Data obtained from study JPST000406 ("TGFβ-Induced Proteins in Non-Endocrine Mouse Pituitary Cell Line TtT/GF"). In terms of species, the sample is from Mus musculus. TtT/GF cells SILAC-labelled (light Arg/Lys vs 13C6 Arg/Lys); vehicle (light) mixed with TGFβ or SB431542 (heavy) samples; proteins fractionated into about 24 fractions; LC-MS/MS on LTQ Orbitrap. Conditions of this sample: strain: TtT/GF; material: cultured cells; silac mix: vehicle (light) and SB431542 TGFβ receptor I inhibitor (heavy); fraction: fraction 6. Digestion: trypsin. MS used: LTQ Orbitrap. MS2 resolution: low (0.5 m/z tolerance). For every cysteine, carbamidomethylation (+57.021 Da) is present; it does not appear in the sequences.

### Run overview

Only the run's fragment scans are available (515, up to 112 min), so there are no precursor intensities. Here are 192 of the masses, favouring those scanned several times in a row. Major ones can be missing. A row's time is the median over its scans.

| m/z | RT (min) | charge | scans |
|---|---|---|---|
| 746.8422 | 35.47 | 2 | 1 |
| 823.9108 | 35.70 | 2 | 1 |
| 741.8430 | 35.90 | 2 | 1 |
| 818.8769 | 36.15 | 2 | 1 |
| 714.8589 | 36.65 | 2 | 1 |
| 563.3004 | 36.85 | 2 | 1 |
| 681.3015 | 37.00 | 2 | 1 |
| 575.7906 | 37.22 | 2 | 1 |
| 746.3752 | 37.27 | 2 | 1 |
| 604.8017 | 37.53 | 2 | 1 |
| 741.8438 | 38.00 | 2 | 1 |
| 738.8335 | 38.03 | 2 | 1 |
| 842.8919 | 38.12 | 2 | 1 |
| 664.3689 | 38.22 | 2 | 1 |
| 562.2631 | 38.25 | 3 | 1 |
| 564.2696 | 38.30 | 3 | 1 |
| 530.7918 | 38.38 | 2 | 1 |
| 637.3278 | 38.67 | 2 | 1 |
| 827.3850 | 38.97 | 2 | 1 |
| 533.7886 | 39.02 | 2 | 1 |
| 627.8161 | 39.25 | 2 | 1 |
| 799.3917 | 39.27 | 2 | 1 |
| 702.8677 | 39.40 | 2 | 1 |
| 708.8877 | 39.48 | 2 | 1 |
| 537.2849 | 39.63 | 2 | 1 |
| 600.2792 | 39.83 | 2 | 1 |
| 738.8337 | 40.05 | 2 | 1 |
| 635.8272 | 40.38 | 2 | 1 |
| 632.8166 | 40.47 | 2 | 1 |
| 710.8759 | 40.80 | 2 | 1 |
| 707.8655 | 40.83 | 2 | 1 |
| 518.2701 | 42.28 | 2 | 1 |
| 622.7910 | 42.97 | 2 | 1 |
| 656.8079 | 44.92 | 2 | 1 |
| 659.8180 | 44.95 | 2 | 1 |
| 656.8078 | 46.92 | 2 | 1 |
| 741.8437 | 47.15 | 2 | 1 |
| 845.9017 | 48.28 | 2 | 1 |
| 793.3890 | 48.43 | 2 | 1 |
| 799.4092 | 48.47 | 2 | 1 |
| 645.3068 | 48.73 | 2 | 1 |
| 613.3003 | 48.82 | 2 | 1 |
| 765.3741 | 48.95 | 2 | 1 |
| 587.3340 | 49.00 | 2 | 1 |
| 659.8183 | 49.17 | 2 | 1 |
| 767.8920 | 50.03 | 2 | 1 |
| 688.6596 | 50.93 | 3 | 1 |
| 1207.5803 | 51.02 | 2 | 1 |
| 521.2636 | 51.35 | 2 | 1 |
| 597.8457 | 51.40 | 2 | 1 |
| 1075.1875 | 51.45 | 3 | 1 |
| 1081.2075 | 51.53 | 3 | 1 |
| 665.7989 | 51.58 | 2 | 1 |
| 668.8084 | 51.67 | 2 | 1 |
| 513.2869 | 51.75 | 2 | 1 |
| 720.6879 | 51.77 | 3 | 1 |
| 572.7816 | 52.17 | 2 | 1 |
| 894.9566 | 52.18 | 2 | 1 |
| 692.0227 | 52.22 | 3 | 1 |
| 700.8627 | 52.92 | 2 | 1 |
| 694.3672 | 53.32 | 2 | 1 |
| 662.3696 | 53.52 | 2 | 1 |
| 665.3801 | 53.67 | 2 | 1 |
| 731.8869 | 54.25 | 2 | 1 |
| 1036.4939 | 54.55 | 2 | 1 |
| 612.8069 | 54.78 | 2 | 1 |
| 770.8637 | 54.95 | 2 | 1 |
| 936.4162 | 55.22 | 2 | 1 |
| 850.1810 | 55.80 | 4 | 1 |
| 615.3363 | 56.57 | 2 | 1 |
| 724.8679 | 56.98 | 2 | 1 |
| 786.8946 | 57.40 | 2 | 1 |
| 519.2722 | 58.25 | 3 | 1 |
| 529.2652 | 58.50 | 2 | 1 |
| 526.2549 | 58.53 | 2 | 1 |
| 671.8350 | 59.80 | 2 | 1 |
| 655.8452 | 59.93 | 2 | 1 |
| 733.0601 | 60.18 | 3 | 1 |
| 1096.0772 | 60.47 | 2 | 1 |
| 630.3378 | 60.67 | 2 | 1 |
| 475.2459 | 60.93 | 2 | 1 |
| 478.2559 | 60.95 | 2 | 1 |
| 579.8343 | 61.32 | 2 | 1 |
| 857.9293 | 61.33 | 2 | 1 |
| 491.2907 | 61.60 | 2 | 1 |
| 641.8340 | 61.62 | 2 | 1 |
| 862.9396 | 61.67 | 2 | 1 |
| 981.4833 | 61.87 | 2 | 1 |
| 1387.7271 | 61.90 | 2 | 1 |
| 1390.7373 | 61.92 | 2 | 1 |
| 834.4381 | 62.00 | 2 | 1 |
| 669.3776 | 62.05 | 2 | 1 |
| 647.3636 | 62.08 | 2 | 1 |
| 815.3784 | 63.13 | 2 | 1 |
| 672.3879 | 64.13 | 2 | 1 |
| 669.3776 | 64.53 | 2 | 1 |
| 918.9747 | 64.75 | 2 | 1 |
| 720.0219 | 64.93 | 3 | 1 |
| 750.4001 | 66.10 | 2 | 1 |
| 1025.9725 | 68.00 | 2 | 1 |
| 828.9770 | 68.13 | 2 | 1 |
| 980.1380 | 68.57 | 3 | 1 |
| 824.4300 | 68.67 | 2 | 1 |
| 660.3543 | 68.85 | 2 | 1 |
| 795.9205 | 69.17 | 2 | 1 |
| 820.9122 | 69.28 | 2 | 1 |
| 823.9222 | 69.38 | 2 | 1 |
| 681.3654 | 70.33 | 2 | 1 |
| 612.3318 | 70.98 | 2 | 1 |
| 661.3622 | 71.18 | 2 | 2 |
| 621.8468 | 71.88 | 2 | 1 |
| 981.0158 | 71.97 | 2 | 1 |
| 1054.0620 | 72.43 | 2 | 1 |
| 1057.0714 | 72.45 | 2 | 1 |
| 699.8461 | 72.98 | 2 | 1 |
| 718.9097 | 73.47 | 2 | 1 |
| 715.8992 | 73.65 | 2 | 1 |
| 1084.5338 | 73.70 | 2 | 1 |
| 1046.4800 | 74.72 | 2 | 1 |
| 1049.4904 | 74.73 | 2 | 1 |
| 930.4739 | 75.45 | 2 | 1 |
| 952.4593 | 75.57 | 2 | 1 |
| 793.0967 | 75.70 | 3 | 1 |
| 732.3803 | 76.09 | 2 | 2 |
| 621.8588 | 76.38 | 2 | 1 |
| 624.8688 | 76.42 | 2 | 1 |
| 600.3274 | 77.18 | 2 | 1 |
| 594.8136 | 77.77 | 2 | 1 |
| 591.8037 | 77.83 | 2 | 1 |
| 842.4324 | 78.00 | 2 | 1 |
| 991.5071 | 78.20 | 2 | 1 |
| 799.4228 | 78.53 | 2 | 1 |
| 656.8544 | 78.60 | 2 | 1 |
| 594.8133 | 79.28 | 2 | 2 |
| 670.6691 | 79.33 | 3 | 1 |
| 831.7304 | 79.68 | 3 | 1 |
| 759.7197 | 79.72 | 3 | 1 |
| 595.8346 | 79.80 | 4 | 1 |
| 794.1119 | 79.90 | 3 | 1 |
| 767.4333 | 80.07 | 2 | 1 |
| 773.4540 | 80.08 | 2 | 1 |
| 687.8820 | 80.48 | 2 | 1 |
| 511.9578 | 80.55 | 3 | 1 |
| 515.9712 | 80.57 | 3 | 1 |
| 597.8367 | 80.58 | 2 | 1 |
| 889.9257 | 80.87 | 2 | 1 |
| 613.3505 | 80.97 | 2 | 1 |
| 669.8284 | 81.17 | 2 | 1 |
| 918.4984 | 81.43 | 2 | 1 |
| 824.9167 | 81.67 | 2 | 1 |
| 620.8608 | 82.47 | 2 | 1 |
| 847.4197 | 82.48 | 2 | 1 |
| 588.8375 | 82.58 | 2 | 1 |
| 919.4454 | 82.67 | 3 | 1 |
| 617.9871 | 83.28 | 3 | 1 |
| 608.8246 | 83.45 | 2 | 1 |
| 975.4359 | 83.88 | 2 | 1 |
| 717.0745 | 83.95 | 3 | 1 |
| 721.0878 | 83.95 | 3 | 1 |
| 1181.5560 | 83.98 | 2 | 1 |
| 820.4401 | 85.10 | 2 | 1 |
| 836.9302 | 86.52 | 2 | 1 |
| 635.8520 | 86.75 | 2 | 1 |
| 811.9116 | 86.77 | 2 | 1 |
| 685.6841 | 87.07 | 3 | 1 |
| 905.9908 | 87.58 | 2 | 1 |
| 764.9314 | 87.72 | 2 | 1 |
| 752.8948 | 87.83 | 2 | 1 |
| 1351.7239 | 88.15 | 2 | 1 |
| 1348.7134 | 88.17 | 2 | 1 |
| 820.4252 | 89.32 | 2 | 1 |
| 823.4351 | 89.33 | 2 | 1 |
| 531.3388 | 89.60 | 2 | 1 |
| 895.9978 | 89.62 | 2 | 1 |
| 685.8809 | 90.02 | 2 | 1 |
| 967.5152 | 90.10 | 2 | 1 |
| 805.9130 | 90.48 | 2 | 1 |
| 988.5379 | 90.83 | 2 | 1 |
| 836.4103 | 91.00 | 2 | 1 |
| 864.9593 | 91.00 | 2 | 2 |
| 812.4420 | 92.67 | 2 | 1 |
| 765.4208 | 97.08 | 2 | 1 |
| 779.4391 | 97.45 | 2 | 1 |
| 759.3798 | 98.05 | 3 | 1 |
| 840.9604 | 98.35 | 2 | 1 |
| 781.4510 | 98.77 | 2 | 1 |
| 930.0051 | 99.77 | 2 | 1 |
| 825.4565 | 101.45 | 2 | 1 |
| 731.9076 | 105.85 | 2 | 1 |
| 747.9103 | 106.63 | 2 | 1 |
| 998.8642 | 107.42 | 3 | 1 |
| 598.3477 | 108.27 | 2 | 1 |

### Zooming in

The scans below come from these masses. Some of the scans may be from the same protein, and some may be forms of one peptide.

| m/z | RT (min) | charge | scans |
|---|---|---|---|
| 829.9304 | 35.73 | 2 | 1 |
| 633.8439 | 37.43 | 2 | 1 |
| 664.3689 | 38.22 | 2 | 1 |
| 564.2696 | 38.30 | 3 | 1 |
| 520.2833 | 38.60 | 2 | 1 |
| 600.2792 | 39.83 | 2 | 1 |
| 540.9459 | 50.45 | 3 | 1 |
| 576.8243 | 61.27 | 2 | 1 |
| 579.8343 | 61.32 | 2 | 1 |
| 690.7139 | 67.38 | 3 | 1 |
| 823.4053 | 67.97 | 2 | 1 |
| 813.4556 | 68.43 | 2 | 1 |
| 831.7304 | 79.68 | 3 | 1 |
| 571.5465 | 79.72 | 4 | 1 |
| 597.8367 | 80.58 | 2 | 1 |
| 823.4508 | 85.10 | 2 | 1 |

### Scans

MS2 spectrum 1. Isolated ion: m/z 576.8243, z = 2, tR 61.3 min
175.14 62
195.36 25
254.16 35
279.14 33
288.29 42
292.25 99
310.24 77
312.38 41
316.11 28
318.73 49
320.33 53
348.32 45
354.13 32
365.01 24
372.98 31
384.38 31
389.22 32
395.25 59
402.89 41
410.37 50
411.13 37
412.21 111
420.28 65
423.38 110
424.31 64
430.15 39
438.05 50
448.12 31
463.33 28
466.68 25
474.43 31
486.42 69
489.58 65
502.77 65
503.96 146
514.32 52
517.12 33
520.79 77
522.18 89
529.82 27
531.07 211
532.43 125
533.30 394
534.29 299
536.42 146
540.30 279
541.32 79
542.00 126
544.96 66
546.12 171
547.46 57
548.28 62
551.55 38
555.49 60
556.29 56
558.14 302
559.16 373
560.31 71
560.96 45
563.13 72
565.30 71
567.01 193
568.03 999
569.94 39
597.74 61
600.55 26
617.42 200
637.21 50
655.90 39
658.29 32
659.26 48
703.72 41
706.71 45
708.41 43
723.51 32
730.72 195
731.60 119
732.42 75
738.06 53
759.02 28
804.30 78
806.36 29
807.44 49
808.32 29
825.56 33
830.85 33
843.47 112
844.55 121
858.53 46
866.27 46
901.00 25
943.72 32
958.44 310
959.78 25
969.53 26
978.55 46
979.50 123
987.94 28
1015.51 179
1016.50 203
Fragment assignments: 568.03 = prec-H2O++, 958.44 = y8+, 617.42 = y5+, 730.72 = y6+, 1015.51 = y9+, 536.42 = b5+, 731.60 = y6+ 13C, 843.47 = y7+, 423.38 = b4+, 292.25 = b3-H2O+, 310.24 = b3+, 175.14 = y1+, 395.25 = a4+, 978.55 = b9+, 825.56 = y7-H2O+
First choice: HGDIITIIDR (0.99)

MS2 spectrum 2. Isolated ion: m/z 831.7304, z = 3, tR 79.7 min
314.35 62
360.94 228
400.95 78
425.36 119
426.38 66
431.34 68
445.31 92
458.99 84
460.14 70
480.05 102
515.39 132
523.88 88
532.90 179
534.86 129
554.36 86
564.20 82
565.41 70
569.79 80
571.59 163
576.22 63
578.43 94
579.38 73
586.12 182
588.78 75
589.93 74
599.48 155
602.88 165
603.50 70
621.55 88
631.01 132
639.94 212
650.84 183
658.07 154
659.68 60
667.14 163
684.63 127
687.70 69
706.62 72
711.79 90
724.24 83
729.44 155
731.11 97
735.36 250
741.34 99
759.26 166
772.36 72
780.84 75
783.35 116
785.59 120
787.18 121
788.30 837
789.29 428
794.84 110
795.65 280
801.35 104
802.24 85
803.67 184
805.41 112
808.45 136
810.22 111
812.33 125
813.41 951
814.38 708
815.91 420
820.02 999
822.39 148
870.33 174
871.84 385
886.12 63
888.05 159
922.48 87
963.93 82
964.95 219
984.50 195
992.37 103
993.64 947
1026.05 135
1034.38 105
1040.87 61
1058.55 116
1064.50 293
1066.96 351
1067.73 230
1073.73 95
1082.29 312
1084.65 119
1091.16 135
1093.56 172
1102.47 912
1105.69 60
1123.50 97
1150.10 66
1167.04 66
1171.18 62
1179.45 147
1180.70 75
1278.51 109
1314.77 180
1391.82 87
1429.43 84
Fragment assignments: 993.64 = y17++, 1102.47 = b9+ or y19++, 871.84 = y15++, 1066.96 = y18++, 1082.29 = b19-H2O++, 1064.50 = y9+, 360.94 = b3+, 964.95 = y16++, 639.94 = y11++, 803.67 = y14++ or b14-H2O++, 1314.77 = b11+, 532.90 = y9++, 870.33 = y7+ or b7-H2O+, 599.48 = b10-H2O++, 658.07 = b11++, 1179.45 = y10+, 1091.16 = b19++, 812.33 = b14++, 783.35 = y6+, 1278.51 = y11+, 1034.38 = b18++, 1391.82 = y12+, 1167.04 = y20++, 1171.18 = b20++
First choice: CEAFGWHTIIVDGHSVEELCK[Label:13C(6)] (0.99)

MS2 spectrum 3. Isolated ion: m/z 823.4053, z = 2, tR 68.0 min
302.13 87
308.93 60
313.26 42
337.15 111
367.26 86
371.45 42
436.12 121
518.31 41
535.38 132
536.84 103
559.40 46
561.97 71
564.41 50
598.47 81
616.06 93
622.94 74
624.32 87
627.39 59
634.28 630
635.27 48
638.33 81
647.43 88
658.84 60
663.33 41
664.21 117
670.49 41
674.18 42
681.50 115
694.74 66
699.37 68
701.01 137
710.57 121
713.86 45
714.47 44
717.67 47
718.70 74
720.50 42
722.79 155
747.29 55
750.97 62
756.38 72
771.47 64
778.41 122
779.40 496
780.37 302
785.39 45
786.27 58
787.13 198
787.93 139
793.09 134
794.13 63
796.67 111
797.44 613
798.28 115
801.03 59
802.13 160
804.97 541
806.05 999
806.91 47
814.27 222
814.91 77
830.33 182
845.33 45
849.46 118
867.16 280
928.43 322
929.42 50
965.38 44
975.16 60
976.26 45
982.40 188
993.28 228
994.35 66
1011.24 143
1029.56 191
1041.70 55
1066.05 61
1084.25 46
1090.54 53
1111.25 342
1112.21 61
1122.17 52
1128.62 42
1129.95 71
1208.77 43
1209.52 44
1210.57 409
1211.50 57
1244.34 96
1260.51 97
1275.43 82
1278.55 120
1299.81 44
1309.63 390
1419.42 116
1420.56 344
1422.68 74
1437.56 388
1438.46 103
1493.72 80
Fragment assignments: 779.40 = b7+, 1210.57 = y10+, 1309.63 = y11+, 1437.56 = y12+, 1111.25 = y9+, 780.37 = b7+ 13C, 867.16 = y7+, 814.27 = prec-H2O++, 982.40 = y8+, 535.38 = b5+, 436.12 = b4+, 849.46 = y7-H2O+, 664.21 = b6+, 337.15 = b3+, 1438.46 = y12+ 13C, 647.43 = y5+, 1275.43 = b11+, 638.33 = b11++, 1493.72 = b13+, 1422.68 = b12+, 1112.21 = y9+ 13C, 1211.50 = y10+ 13C, 965.38 = y8-NH3+, 1128.62 = b10+
First choice: AHQVVEDGYEFFAK[Label:13C(6)] (0.99)

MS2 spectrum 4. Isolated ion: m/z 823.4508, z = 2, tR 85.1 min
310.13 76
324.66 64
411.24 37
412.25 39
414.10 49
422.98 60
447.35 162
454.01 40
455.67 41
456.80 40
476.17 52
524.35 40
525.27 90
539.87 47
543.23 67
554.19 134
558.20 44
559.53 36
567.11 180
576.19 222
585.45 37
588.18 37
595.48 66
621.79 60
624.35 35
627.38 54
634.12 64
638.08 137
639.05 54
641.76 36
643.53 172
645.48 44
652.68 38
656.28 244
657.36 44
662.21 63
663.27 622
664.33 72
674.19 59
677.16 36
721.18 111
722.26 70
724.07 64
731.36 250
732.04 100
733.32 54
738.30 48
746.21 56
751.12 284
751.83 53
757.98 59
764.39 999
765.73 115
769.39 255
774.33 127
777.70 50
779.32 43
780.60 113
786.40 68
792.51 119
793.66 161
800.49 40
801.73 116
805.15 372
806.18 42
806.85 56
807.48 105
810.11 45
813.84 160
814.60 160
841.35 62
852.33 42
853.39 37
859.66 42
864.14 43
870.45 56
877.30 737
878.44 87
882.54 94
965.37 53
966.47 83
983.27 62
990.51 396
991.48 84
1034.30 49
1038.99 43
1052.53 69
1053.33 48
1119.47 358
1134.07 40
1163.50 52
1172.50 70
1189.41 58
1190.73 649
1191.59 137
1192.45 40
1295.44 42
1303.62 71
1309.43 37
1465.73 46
Fragment assignments: 764.39 = y6+, 877.30 = y7+, 1190.73 = y10+, 663.27 = y5+, 990.51 = y8+, 1119.47 = y9+, 769.39 = b8+, 731.36 = y13++, 656.28 = b7+, 576.19 = y4+, 643.53 = y11-H2O++, 447.35 = y3+, 814.60 = prec-H2O++, 1191.59 = y10+ 13C, 882.54 = b9+, 878.44 = y7+ 13C, 991.48 = y8+ 13C, 310.13 = y2+, 664.33 = y5+ 13C, 1303.62 = y11+, 1172.50 = y10-H2O+, 1052.53 = b11-H2O+, 746.21 = y6-H2O+, 1465.73 = b14+, 657.36 = b7+ 13C, 558.20 = y4-H2O+
First choice: ALSAIAELLTSEHER[Label:13C(6)] (0.99)

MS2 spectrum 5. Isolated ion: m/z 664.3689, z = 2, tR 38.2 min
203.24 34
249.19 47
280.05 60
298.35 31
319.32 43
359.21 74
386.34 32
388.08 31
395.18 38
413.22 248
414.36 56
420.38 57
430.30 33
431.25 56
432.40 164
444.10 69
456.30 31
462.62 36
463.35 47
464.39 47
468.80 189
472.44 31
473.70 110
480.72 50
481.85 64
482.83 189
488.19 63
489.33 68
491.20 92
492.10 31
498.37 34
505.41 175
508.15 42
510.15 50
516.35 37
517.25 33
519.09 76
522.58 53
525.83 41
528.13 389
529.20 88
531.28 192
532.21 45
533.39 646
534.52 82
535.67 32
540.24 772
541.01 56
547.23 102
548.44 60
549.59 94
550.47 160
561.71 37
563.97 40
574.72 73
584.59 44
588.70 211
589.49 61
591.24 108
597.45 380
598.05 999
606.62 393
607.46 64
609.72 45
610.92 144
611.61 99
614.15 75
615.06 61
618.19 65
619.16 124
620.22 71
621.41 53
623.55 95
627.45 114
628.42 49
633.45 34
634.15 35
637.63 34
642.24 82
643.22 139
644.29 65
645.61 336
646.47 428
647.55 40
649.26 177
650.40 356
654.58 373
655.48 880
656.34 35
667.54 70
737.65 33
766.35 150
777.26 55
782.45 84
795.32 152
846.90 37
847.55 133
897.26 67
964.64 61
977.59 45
Fragment assignments: 598.05 = b11++, 655.48 = prec-H2O++, 540.24 = b10++, 533.39 = b5+, 650.40 = b6-NH3+, 482.83 = b9++, 505.41 = a5+ or y9++, 795.32 = y7+, 643.22 = y6-H2O+, 847.55 = b8-H2O+, 534.52 = b5+ 13C, 667.54 = b6+, 644.29 = y6-H2O+ 13C, 964.64 = b9+, 420.38 = b4+, 249.19 = y2+, 319.32 = b3+, 516.35 = b5-NH3+, 203.24 = b2-NH3+
First choice: R[Label:13C(6)]GVTIK[Label:13C(6)]PTVDDD (0.99)

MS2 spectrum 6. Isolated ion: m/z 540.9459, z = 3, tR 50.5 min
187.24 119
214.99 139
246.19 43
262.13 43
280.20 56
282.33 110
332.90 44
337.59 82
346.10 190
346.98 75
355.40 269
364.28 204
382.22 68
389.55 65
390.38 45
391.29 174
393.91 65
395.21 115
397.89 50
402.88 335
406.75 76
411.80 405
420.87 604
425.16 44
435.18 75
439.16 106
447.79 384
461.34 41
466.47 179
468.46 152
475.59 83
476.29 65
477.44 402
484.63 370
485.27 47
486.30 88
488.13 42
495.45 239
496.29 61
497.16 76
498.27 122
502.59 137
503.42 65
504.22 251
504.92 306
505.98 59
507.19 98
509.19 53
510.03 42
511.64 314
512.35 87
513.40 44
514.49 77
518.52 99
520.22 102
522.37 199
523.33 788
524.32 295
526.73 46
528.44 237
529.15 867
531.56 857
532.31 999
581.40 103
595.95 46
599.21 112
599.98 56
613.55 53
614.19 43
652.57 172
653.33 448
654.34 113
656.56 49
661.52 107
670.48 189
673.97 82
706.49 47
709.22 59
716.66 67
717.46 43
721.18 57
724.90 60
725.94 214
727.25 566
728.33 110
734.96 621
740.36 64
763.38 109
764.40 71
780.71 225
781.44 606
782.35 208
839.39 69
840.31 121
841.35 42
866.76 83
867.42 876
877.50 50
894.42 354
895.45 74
Fragment assignments: 734.96 = b13++, 781.44 = y6+, 420.87 = b8++, 727.25 = b7+, 653.33 = y5+, 411.80 = b8-H2O++, 447.79 = y7++, 484.63 = b9++, 894.42 = y7+, 511.64 = y8++, 524.32 = y4+, 725.94 = b13-H2O++, 782.35 = y6+ 13C, 364.28 = b7++, 670.48 = b12++, 391.29 = y6++, 498.27 = b5+, 395.21 = y3+, 654.34 = y5+ 13C, 599.21 = b6+, 728.33 = b7+ 13C, 763.38 = y6-H2O+, 895.45 = y7+ 13C
First choice: AHTSTTQLQEELEK[Label:13C(6)] (0.99)

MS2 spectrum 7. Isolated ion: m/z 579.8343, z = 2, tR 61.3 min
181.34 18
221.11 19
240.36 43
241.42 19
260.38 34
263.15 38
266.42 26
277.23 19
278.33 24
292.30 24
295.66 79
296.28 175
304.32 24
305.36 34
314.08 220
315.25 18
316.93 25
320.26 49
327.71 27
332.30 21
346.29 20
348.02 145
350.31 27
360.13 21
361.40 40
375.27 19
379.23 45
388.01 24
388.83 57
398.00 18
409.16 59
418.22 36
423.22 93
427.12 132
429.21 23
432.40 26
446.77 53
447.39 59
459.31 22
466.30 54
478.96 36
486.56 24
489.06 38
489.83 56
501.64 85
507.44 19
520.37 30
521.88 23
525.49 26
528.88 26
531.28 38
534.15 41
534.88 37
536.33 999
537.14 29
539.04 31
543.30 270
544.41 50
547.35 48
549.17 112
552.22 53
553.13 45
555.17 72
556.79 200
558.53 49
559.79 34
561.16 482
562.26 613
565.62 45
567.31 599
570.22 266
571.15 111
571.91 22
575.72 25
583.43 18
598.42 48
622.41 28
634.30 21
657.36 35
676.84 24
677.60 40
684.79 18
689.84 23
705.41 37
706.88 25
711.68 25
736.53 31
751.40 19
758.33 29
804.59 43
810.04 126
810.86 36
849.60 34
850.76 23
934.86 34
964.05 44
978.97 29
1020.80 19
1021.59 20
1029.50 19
Relative to scan 1, this peptide measures about 6.02 Da heavier. Shared peaks include scan 1's b4+ and b5+. Shifted by that mass: that scan's y6+ to 736.53, y7+ to 849.60, y9+ to 1021.59.
Fragment assignments: 536.33 = b5+, 296.28 = y2+, 423.22 = b4+, 409.16 = y3+, 849.60 = y7+, 736.53 = y6+, 537.14 = b5+ 13C, 850.76 = y7+ 13C, 1021.59 = y9+
First choice: HGDIITIIDR[Label:13C(6)] (0.95)

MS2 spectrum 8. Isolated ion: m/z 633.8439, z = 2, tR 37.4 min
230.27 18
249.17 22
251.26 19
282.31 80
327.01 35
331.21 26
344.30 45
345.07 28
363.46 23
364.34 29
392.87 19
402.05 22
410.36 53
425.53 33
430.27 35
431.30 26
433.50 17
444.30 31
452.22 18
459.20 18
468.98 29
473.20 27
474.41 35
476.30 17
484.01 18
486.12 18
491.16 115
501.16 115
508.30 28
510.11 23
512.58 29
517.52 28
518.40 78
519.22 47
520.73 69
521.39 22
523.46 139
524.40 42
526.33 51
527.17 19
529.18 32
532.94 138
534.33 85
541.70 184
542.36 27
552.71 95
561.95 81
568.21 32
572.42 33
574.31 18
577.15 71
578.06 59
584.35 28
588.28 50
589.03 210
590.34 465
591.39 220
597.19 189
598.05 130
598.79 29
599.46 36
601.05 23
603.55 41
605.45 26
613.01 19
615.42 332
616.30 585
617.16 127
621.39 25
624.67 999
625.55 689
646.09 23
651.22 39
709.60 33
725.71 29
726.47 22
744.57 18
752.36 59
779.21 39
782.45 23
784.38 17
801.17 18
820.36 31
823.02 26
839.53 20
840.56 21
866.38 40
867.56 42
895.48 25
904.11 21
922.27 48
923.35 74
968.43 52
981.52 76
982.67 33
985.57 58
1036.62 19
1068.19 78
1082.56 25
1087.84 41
Fragment assignments: 624.67 = prec-H2O++, 616.30 = b6+, 541.70 = y9++, 523.46 = y4+, 532.94 = y9-H2O++, 617.16 = b6+ 13C, 491.16 = y8++, 282.31 = y2+, 981.52 = y8+, 985.57 = b9+, 410.36 = y3+, 968.43 = b9-NH3+, 524.40 = y4+ 13C, 982.67 = y8+ 13C, 1082.56 = y9+, 840.56 = b8-NH3+, 839.53 = b8-H2O+
First choice: LATDNTQLQTR[Label:13C(6)] (0.99)

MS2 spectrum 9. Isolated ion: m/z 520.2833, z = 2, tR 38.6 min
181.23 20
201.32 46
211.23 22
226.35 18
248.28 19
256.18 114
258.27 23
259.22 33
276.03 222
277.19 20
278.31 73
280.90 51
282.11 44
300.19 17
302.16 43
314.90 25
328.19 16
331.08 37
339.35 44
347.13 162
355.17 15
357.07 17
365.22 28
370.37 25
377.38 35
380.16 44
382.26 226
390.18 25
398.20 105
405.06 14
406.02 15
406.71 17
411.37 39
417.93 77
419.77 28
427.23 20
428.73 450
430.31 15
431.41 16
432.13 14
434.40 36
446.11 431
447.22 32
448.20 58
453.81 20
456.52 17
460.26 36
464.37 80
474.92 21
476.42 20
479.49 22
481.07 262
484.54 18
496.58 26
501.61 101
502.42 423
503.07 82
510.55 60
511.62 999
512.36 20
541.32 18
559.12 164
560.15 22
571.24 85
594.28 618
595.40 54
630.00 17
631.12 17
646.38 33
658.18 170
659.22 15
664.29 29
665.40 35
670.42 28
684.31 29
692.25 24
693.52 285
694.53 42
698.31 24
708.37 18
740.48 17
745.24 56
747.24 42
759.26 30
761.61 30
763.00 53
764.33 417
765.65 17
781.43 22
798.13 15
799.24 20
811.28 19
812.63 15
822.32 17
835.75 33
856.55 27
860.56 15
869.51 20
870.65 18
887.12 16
Fragment assignments: 511.62 = prec-H2O++, 594.28 = y5+, 446.11 = b4+, 764.33 = y7+, 693.52 = y6+, 481.07 = y4+, 382.26 = y3+, 276.03 = b2+, 658.18 = b6+, 559.12 = b5+, 347.13 = b3+ or y6++, 595.40 = y5+ 13C, 694.53 = y6+ 13C, 447.22 = b4+ 13C, 759.26 = b7+, 365.22 = y3-NH3+, 560.15 = b5+ 13C, 659.22 = b6+ 13C
First choice: DCAVIVTQK[Label:13C(6)] (0.99)

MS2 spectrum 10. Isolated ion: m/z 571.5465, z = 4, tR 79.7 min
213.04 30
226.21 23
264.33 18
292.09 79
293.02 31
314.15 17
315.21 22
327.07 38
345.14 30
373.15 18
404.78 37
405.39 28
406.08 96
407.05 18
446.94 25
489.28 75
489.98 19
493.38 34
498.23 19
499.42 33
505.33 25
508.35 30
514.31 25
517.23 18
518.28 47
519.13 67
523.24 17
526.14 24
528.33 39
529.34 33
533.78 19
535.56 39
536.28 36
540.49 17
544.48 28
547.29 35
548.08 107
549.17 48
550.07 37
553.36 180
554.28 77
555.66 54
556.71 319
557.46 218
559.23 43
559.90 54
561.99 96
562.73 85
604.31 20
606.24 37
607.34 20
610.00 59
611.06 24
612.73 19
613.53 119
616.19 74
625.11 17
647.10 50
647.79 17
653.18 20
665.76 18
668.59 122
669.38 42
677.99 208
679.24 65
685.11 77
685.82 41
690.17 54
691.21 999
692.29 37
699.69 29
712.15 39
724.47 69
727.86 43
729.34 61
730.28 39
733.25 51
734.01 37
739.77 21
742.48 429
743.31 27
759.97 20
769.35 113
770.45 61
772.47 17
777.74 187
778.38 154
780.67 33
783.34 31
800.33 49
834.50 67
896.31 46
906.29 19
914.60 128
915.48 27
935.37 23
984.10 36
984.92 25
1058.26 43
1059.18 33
Fragment assignments: 691.21 = y17+++, 742.48 = y12++, 556.71 = y9++ or y14+++, 677.99 = y11++, 777.74 = y13++, 914.60 = y15++, 668.59 = b17+++, 613.53 = y10++, 769.35 = y13-NH3++ or y13-H2O++, 548.08 = y9-H2O++, 616.19 = b5+, 729.34 = b6+, 800.33 = b7+, 327.07 = b3+, 213.04 = b2+
First choice: LVNECLAEELPHIHAFEQK[Label:13C(6)] (0.99)

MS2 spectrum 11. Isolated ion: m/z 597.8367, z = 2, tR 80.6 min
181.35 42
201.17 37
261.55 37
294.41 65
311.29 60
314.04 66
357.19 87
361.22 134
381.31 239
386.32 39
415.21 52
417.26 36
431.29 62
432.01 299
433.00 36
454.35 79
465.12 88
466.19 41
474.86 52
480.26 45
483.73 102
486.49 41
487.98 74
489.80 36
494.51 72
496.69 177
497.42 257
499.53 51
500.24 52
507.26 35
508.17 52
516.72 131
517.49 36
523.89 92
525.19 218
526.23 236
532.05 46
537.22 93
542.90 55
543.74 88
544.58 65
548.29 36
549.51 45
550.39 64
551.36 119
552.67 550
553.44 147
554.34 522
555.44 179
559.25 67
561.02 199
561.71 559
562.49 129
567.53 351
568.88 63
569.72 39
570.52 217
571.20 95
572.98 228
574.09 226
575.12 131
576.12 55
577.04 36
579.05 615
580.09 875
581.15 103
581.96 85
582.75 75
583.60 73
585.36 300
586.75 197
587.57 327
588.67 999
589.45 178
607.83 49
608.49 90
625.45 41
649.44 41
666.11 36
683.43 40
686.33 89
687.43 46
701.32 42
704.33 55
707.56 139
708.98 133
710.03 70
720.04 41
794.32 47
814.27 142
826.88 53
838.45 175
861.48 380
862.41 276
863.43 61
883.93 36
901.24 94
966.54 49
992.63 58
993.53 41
Fragment assignments: 588.67 = prec-H2O++, 587.57 = b5+, 381.31 = y3+, 838.45 = y7+, 814.27 = b7+, 707.56 = y6+, 483.73 = y8++, 608.49 = y5+, 357.19 = b3+, 494.51 = y4+, 294.41 = y2+, 966.54 = y8+, 181.35 = y1+, 701.32 = b6+, 683.43 = b6-H2O+, 201.17 = a2+
First choice: DLQMVNISLR[Label:13C(6)] (0.99)

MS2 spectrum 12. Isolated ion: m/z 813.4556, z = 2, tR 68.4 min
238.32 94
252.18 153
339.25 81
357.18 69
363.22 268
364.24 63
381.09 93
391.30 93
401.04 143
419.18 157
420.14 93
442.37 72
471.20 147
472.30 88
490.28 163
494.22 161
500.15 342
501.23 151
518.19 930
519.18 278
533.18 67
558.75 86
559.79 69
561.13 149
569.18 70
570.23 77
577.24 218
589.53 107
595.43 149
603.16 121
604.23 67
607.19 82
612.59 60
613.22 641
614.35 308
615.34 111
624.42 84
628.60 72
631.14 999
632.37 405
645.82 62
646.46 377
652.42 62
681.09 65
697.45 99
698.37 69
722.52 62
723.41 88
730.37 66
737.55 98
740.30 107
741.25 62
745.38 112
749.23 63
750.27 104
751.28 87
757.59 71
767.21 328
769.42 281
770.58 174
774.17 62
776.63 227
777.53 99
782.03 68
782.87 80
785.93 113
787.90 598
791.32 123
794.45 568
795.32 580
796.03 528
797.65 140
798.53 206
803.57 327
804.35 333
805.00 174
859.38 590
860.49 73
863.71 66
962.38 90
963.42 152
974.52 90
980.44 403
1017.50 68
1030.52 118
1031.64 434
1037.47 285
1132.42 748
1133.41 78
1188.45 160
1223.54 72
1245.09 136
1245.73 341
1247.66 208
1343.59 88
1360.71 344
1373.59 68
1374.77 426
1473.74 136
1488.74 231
Fragment assignments: 859.38 = y8+, 1031.64 = y10+, 1374.77 = y13+, 980.44 = b9+, 646.46 = y6+, 1360.71 = b13+, 1245.73 = y12+, 804.35 = prec-H2O++, 767.21 = b7+, 1037.47 = b10+, 363.22 = b3-H2O+, 1488.74 = y14+, 577.24 = b5-H2O+, 1247.66 = b12+, 494.22 = b4+, 252.18 = b2+, 963.42 = b9-NH3+, 1473.74 = b14+, 745.38 = y7+ or y14++, 589.53 = y5+, 750.27 = b7-NH3+, 737.55 = b14++, 381.09 = b3+, 974.52 = y9+, 962.38 = b9-H2O+, 1343.59 = b13-NH3+, 624.42 = b12++ or a6+, 860.49 = y8+ 13C, 749.23 = b7-H2O+, 652.42 = b6+
First choice: HNELTGDNVGPLILK[Label:13C(6)] (0.99)

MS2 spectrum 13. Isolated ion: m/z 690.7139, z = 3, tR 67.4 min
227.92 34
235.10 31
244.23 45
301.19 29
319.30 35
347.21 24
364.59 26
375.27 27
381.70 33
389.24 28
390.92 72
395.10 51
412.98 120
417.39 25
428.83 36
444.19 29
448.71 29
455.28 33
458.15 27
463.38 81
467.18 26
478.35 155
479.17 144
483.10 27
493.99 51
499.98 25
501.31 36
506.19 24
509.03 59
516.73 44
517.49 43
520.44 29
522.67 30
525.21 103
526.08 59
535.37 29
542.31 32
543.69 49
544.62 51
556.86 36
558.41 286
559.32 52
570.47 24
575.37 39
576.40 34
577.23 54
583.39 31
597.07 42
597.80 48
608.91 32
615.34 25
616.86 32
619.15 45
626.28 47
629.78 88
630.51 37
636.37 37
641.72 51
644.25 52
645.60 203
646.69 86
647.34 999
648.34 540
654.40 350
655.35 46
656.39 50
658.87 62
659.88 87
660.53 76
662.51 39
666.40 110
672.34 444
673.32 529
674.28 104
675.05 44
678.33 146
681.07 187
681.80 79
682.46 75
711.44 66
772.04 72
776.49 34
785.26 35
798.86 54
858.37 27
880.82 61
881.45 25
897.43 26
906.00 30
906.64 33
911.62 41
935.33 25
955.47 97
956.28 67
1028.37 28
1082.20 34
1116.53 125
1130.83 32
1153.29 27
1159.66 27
Fragment assignments: 558.41 = b9++, 478.35 = y8++, 955.47 = y8+, 956.28 = y8+ 13C, 711.44 = b6+, 583.39 = b5+, 520.44 = y4+
First choice: R[Label:13C(6)]PPPEQQFEPPLQPLER[Label:13C(6)] (0.95)

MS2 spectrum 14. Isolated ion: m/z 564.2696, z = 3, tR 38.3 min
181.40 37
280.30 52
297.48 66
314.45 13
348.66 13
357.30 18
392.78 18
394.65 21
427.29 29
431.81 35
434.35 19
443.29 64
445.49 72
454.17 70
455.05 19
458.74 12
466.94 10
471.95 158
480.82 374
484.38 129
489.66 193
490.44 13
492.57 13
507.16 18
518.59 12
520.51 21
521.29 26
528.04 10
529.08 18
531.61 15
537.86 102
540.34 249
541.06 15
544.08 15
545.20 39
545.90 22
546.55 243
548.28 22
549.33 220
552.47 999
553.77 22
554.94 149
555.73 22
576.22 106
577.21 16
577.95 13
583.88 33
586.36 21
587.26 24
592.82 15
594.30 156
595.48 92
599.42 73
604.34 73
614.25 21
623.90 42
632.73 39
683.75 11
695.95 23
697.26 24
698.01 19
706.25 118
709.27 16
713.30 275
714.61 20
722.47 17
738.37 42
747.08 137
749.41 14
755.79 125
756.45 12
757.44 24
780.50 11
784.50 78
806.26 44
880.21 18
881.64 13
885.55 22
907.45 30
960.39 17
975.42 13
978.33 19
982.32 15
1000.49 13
Fragment assignments: 480.82 = b10-H2O++, 713.30 = y6+, 540.34 = y10-H2O++, 549.33 = y10++, 489.66 = b10++, 594.30 = b6+, 747.08 = b15-H2O++, 484.38 = y4+, 755.79 = b15++, 706.25 = b14++, 537.86 = b11-H2O++, 784.50 = y7+, 599.42 = y5+, 604.34 = b12++, 443.29 = y8++, 280.30 = y2+, 583.88 = y11-H2O++, 907.45 = b9+, 427.29 = y3+, 885.55 = y8+
First choice: HTGPNSPDTANDGFVR[Label:13C(6)] (0.99)

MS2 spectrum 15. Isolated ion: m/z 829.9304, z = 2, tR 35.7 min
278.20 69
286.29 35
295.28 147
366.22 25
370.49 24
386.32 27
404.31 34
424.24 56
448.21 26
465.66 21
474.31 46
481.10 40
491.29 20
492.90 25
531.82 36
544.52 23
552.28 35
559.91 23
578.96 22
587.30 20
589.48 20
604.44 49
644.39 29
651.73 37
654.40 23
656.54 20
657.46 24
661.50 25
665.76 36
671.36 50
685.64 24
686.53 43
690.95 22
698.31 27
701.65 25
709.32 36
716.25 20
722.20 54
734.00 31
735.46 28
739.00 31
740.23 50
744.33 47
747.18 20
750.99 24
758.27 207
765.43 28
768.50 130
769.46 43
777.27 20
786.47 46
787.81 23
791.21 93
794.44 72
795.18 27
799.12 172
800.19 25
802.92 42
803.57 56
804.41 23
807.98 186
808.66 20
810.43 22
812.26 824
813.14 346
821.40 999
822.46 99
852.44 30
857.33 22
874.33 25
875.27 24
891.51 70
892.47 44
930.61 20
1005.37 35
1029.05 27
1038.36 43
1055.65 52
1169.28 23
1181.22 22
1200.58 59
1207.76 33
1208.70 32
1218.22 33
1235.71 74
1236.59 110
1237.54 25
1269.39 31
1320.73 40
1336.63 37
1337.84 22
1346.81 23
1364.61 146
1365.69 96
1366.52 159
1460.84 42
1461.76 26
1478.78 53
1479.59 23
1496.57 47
Fragment assignments: 821.40 = prec-H2O++, 295.28 = y2+, 1364.61 = b12+, 768.50 = y6+, 1235.71 = b11+, 891.51 = b8+, 278.20 = y2-NH3+, 424.24 = y3+, 604.44 = b5+, 474.31 = b4-NH3+, 892.47 = b8+ 13C, 769.46 = y6+ 13C, 1460.84 = b13-H2O+, 404.31 = b3+, 644.39 = b6-NH3+, 386.32 = b3-H2O+, 661.50 = b6+, 1346.81 = b12-H2O+, 654.40 = y5+, 491.29 = b4+
First choice: R[Label:13C(6)]LQSIGTENTEENR[Label:13C(6)] (0.99)

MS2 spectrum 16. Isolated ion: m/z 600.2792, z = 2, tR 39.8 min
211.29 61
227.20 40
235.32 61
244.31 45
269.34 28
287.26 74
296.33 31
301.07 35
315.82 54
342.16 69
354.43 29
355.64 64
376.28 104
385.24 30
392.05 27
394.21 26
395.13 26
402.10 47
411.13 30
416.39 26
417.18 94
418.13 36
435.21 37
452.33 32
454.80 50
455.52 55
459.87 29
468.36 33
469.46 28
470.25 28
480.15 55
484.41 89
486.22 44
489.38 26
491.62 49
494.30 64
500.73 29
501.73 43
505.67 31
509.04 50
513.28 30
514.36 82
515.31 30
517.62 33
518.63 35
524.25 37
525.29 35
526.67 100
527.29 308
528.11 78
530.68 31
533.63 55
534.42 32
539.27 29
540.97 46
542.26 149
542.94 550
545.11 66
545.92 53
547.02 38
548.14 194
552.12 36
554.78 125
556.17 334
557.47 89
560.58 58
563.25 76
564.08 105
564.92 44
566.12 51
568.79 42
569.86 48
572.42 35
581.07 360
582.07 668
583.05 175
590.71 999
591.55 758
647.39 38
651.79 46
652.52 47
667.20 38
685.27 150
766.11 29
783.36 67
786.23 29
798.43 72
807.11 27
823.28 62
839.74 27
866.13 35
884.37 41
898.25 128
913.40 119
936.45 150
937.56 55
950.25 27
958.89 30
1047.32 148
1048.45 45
Fragment assignments: 542.94 = y9++, 548.14 = y4+, 685.27 = y5+, 1047.32 = b9+, 913.40 = y7+, 417.18 = y3+, 514.36 = y8++, 798.43 = y6+, 402.10 = b4+, 1048.45 = b9+ 13C, 884.37 = b8+, 418.13 = y3+ 13C
First choice: DGNDLHMTYK[Label:13C(6)] (0.99)

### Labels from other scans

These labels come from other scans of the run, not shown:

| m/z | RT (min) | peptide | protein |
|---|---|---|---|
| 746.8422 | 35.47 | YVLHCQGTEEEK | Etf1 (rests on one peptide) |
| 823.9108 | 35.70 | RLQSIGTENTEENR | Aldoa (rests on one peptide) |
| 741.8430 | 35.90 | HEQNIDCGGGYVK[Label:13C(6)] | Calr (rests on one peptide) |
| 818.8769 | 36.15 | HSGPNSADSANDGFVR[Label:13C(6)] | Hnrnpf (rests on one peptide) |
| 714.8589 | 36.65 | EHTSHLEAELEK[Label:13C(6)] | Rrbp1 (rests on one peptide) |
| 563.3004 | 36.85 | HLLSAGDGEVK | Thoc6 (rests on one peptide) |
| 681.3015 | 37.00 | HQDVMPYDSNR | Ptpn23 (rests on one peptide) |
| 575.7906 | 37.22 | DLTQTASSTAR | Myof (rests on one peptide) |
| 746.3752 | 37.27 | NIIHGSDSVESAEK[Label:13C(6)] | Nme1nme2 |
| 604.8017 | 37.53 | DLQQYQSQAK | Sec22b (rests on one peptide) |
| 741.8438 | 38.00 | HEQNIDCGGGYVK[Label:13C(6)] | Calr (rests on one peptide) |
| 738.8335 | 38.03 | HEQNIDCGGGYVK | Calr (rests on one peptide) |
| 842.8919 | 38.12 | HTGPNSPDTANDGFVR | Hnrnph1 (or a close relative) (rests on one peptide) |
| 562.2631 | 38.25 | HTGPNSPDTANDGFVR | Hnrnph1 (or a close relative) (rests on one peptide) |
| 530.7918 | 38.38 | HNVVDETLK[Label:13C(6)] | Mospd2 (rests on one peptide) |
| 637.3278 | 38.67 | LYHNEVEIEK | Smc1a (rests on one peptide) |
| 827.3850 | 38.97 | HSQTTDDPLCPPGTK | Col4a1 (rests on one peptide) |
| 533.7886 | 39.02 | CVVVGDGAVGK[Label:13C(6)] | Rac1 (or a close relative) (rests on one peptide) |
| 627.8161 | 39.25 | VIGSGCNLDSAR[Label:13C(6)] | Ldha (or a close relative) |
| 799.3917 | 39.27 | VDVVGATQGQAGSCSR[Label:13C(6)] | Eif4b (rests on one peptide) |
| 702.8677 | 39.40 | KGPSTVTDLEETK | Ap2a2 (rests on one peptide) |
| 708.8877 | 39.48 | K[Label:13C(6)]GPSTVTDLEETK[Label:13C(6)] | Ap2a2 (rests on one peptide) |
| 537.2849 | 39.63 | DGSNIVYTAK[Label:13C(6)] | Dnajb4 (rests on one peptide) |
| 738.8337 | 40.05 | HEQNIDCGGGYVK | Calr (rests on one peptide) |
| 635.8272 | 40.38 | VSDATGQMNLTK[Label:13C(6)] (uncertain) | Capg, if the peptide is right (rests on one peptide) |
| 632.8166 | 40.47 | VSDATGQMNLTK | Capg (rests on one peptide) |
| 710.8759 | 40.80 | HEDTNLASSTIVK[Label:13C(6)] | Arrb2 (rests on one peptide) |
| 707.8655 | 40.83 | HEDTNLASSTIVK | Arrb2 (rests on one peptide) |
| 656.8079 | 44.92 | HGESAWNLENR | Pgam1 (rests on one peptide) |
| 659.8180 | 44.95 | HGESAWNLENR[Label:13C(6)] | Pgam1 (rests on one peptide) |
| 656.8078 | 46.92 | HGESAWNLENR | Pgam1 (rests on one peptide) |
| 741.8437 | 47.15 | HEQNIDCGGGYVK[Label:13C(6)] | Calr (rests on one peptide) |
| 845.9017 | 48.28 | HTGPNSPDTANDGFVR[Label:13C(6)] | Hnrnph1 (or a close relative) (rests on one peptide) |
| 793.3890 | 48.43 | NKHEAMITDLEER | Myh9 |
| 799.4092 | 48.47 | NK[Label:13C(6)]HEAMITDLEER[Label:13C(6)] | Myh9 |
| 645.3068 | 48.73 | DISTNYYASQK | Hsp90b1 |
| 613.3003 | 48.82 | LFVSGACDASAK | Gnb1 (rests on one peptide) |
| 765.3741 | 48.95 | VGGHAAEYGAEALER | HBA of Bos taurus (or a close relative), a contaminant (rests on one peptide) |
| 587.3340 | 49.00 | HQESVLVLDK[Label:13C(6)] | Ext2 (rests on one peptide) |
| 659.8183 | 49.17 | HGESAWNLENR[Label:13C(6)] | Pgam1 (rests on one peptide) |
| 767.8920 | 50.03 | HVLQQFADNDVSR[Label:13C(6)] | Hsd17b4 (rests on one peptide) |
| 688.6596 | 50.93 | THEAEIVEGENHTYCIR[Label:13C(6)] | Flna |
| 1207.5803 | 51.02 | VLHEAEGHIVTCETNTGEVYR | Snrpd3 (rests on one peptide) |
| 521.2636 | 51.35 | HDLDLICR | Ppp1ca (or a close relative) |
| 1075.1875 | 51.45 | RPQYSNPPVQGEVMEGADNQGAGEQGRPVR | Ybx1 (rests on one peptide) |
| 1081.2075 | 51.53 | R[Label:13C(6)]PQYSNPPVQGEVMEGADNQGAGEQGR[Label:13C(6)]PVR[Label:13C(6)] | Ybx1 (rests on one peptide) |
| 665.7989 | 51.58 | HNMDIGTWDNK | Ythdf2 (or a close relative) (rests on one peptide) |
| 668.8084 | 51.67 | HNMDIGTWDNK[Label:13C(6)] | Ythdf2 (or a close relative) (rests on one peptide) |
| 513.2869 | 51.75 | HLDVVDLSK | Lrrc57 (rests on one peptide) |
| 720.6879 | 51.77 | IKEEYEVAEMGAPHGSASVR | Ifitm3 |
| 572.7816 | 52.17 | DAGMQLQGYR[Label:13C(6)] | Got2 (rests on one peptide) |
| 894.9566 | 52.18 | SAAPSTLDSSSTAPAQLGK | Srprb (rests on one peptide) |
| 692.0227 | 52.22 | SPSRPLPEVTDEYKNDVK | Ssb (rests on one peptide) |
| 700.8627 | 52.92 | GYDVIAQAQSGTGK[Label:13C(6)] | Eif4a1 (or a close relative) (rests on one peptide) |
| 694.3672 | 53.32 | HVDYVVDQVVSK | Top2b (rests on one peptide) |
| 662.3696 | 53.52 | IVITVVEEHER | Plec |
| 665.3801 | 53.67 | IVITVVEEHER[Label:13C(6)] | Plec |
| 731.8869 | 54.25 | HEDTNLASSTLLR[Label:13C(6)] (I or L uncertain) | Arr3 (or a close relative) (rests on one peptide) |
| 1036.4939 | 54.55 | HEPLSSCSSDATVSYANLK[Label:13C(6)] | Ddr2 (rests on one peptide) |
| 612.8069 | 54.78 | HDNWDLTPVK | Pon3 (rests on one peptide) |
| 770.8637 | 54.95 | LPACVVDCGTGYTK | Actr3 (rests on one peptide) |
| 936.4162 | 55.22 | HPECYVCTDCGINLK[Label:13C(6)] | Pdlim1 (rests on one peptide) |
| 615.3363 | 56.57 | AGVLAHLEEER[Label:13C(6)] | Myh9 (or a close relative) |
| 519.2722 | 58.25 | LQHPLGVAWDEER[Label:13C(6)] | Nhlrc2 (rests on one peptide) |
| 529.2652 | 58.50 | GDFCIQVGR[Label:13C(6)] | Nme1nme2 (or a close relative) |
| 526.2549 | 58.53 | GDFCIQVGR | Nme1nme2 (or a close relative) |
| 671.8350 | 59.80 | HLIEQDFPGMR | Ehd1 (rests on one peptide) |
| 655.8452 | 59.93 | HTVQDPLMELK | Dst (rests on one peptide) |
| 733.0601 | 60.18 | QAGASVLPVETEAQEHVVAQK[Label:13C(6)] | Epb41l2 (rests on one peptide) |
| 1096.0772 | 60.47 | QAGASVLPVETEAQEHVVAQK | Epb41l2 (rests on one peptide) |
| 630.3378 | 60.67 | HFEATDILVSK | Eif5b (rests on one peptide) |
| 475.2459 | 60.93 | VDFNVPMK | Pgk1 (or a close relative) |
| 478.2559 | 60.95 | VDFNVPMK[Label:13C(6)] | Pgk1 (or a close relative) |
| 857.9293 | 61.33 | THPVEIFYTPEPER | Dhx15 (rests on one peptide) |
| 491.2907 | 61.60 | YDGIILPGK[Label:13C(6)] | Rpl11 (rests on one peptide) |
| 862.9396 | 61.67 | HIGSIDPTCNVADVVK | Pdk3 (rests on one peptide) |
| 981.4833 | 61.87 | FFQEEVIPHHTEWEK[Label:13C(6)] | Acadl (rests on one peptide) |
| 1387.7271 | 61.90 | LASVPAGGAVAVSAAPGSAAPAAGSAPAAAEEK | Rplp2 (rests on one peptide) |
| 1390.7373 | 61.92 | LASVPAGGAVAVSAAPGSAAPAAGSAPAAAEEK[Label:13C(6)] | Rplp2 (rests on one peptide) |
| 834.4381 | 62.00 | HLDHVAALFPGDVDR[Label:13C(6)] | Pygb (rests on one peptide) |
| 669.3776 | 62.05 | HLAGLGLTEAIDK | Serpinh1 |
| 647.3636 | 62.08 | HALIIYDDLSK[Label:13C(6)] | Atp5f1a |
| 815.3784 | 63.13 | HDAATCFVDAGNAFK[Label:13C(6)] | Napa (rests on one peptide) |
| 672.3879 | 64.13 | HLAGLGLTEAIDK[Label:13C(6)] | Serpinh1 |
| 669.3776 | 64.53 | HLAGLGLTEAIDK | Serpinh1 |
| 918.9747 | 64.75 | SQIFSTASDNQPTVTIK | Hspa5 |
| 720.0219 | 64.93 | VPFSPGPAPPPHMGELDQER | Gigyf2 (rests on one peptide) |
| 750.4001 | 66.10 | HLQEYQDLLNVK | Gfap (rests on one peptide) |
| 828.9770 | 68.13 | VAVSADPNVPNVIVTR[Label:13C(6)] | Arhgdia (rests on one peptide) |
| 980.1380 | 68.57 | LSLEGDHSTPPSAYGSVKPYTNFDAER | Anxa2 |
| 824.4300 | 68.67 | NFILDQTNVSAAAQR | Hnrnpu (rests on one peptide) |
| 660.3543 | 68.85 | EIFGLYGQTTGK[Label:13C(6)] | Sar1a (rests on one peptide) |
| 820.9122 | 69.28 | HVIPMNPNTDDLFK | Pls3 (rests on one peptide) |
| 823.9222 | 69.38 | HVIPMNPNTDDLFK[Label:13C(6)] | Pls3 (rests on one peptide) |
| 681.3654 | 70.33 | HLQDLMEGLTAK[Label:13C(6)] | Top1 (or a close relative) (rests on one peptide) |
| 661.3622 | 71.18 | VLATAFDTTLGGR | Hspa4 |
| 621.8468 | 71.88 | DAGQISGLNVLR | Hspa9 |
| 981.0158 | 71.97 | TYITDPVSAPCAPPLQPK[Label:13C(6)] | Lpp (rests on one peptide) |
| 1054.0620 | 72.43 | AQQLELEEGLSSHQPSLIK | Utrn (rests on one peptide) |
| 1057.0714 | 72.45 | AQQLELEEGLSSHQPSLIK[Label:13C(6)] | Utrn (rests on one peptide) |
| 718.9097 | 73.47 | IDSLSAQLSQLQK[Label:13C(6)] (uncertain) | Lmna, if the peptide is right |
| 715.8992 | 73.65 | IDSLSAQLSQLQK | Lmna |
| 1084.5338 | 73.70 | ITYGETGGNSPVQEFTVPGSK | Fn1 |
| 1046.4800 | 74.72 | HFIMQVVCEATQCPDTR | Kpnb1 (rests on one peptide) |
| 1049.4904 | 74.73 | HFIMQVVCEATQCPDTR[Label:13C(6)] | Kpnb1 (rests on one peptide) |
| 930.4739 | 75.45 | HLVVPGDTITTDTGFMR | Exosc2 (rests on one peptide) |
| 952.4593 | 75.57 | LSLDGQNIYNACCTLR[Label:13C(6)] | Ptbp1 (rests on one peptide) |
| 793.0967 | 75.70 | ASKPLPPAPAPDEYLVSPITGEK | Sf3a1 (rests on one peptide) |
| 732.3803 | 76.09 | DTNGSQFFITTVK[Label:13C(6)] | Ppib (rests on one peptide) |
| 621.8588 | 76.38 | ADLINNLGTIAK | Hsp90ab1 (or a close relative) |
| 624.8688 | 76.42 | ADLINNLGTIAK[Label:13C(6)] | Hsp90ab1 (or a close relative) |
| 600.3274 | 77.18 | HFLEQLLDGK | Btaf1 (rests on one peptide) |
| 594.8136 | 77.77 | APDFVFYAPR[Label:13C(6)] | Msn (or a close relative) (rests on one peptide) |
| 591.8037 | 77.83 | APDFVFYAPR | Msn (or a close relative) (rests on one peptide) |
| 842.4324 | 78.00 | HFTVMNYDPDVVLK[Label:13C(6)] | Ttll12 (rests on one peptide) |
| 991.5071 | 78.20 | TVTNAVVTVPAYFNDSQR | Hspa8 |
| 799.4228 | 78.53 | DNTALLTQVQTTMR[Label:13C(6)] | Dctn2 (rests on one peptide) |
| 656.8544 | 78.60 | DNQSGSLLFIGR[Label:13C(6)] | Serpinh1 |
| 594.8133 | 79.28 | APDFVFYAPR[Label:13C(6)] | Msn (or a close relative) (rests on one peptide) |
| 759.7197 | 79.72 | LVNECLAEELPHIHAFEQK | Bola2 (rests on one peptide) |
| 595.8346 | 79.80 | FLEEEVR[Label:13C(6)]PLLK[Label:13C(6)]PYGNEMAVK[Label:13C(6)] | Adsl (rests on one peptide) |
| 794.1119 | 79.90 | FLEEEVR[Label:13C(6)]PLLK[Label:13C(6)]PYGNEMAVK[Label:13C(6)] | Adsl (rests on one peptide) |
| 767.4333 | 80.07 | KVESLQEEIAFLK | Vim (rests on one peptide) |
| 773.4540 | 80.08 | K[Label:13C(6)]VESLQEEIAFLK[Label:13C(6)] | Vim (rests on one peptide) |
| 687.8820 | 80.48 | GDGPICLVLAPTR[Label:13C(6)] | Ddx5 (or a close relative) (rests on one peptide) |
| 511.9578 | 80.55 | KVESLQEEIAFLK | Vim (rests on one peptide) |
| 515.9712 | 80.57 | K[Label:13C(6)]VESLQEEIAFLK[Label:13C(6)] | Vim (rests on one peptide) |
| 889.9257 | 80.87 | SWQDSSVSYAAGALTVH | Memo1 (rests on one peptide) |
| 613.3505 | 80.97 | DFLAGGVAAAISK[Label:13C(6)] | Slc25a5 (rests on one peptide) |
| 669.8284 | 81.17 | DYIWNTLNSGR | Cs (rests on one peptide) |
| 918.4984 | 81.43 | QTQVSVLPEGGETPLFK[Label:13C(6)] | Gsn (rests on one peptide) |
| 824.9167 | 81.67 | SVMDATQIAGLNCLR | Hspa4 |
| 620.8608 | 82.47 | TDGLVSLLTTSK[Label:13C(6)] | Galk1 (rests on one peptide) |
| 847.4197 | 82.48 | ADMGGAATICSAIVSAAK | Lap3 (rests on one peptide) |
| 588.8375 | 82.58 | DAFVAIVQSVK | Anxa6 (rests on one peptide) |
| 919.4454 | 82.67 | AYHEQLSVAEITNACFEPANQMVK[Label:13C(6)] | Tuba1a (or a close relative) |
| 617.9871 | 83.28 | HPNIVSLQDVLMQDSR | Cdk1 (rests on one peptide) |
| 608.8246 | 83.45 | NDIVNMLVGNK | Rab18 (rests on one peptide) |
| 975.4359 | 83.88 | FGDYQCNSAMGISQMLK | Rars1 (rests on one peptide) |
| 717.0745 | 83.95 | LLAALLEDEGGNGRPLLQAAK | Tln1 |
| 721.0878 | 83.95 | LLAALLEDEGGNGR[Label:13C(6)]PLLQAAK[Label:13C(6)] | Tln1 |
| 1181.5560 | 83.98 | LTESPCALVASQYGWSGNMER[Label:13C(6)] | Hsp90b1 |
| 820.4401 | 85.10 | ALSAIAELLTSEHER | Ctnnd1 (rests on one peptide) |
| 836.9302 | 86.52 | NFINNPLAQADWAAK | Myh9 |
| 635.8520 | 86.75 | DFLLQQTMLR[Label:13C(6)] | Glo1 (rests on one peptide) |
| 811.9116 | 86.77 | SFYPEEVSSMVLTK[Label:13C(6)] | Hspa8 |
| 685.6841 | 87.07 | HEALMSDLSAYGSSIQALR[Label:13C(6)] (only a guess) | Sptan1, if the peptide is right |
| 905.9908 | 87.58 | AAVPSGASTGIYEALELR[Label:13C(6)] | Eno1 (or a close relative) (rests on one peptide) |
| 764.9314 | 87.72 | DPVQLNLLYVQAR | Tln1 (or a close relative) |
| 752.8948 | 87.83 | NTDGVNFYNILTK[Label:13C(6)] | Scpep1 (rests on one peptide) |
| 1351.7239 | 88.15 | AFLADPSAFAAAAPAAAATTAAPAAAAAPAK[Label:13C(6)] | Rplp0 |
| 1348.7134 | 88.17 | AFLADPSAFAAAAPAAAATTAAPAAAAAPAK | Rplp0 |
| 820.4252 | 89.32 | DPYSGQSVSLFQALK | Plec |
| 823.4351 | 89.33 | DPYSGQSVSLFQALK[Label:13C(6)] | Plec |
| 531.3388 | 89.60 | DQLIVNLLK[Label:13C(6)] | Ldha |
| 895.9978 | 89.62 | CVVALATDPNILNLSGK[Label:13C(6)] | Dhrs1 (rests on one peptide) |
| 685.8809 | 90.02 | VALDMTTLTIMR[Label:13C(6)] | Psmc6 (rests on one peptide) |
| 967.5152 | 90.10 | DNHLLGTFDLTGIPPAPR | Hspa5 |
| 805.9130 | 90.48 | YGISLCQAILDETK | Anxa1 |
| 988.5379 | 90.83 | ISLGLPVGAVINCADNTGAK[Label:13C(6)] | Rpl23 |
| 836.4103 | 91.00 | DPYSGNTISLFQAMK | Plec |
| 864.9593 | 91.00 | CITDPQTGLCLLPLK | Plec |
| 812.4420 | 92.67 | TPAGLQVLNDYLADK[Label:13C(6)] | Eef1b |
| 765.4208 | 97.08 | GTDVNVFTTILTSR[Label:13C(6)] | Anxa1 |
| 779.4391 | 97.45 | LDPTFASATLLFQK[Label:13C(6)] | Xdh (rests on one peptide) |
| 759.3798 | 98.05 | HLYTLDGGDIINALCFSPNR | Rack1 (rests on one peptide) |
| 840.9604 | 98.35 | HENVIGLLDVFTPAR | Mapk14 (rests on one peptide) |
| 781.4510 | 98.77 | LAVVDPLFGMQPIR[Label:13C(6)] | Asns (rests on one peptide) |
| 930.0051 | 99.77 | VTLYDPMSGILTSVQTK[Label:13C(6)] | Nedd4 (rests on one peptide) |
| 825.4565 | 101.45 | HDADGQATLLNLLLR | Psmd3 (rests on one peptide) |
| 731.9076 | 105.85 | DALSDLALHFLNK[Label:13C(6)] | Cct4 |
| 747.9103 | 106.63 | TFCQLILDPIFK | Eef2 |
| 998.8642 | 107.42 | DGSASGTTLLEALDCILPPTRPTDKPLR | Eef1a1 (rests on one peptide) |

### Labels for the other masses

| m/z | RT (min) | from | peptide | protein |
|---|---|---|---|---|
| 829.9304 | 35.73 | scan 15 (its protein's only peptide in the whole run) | R[Label:13C(6)]LQSIGTENTEENR[Label:13C(6)] | Aldoa (rests on one peptide) |
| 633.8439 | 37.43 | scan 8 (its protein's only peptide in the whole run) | LATDNTQLQTR[Label:13C(6)] | Numa1 (rests on one peptide) |
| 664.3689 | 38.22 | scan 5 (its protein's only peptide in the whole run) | R[Label:13C(6)]GVTIK[Label:13C(6)]PTVDDD | Eif2s3x (rests on one peptide) |
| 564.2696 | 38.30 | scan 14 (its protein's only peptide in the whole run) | HTGPNSPDTANDGFVR[Label:13C(6)] | Hnrnph1 (or a close relative) (rests on one peptide) |
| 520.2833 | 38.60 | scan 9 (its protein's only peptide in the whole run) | DCAVIVTQK[Label:13C(6)] | Psma6 (rests on one peptide) |
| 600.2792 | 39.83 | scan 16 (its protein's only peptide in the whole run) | DGNDLHMTYK[Label:13C(6)] | Dnaja2 (rests on one peptide) |
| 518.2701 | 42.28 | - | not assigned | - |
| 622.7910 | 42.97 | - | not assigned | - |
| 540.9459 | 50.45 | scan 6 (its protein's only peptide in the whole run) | AHTSTTQLQEELEK[Label:13C(6)] | Sec23ip (rests on one peptide) |
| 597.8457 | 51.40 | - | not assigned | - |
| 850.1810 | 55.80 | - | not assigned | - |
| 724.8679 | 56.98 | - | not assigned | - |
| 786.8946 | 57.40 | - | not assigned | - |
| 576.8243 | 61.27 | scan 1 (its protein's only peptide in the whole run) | HGDIITIIDR | Mki67 (rests on one peptide) |
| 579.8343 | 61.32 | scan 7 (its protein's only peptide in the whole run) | HGDIITIIDR[Label:13C(6)] | Mki67 (rests on one peptide) |
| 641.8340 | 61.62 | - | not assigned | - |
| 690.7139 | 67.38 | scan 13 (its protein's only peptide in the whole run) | R[Label:13C(6)]PPPEQQFEPPLQPLER[Label:13C(6)] | Ado (rests on one peptide) |
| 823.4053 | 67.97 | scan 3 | AHQVVEDGYEFFAK[Label:13C(6)] | Ppp1ca (or a close relative) |
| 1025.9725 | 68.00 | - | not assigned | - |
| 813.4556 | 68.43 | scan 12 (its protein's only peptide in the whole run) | HNELTGDNVGPLILK[Label:13C(6)] | Cisd2 (rests on one peptide) |
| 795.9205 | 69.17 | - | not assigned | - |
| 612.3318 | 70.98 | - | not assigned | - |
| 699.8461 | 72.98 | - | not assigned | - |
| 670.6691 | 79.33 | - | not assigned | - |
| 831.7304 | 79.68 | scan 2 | CEAFGWHTIIVDGHSVEELCK[Label:13C(6)] | Tkt |
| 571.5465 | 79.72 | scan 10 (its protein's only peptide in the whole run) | LVNECLAEELPHIHAFEQK[Label:13C(6)] | Bola2 (rests on one peptide) |
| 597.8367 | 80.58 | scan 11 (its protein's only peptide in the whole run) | DLQMVNISLR[Label:13C(6)] | Phb2 (rests on one peptide) |
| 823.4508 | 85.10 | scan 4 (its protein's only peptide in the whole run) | ALSAIAELLTSEHER[Label:13C(6)] | Ctnnd1 (rests on one peptide) |
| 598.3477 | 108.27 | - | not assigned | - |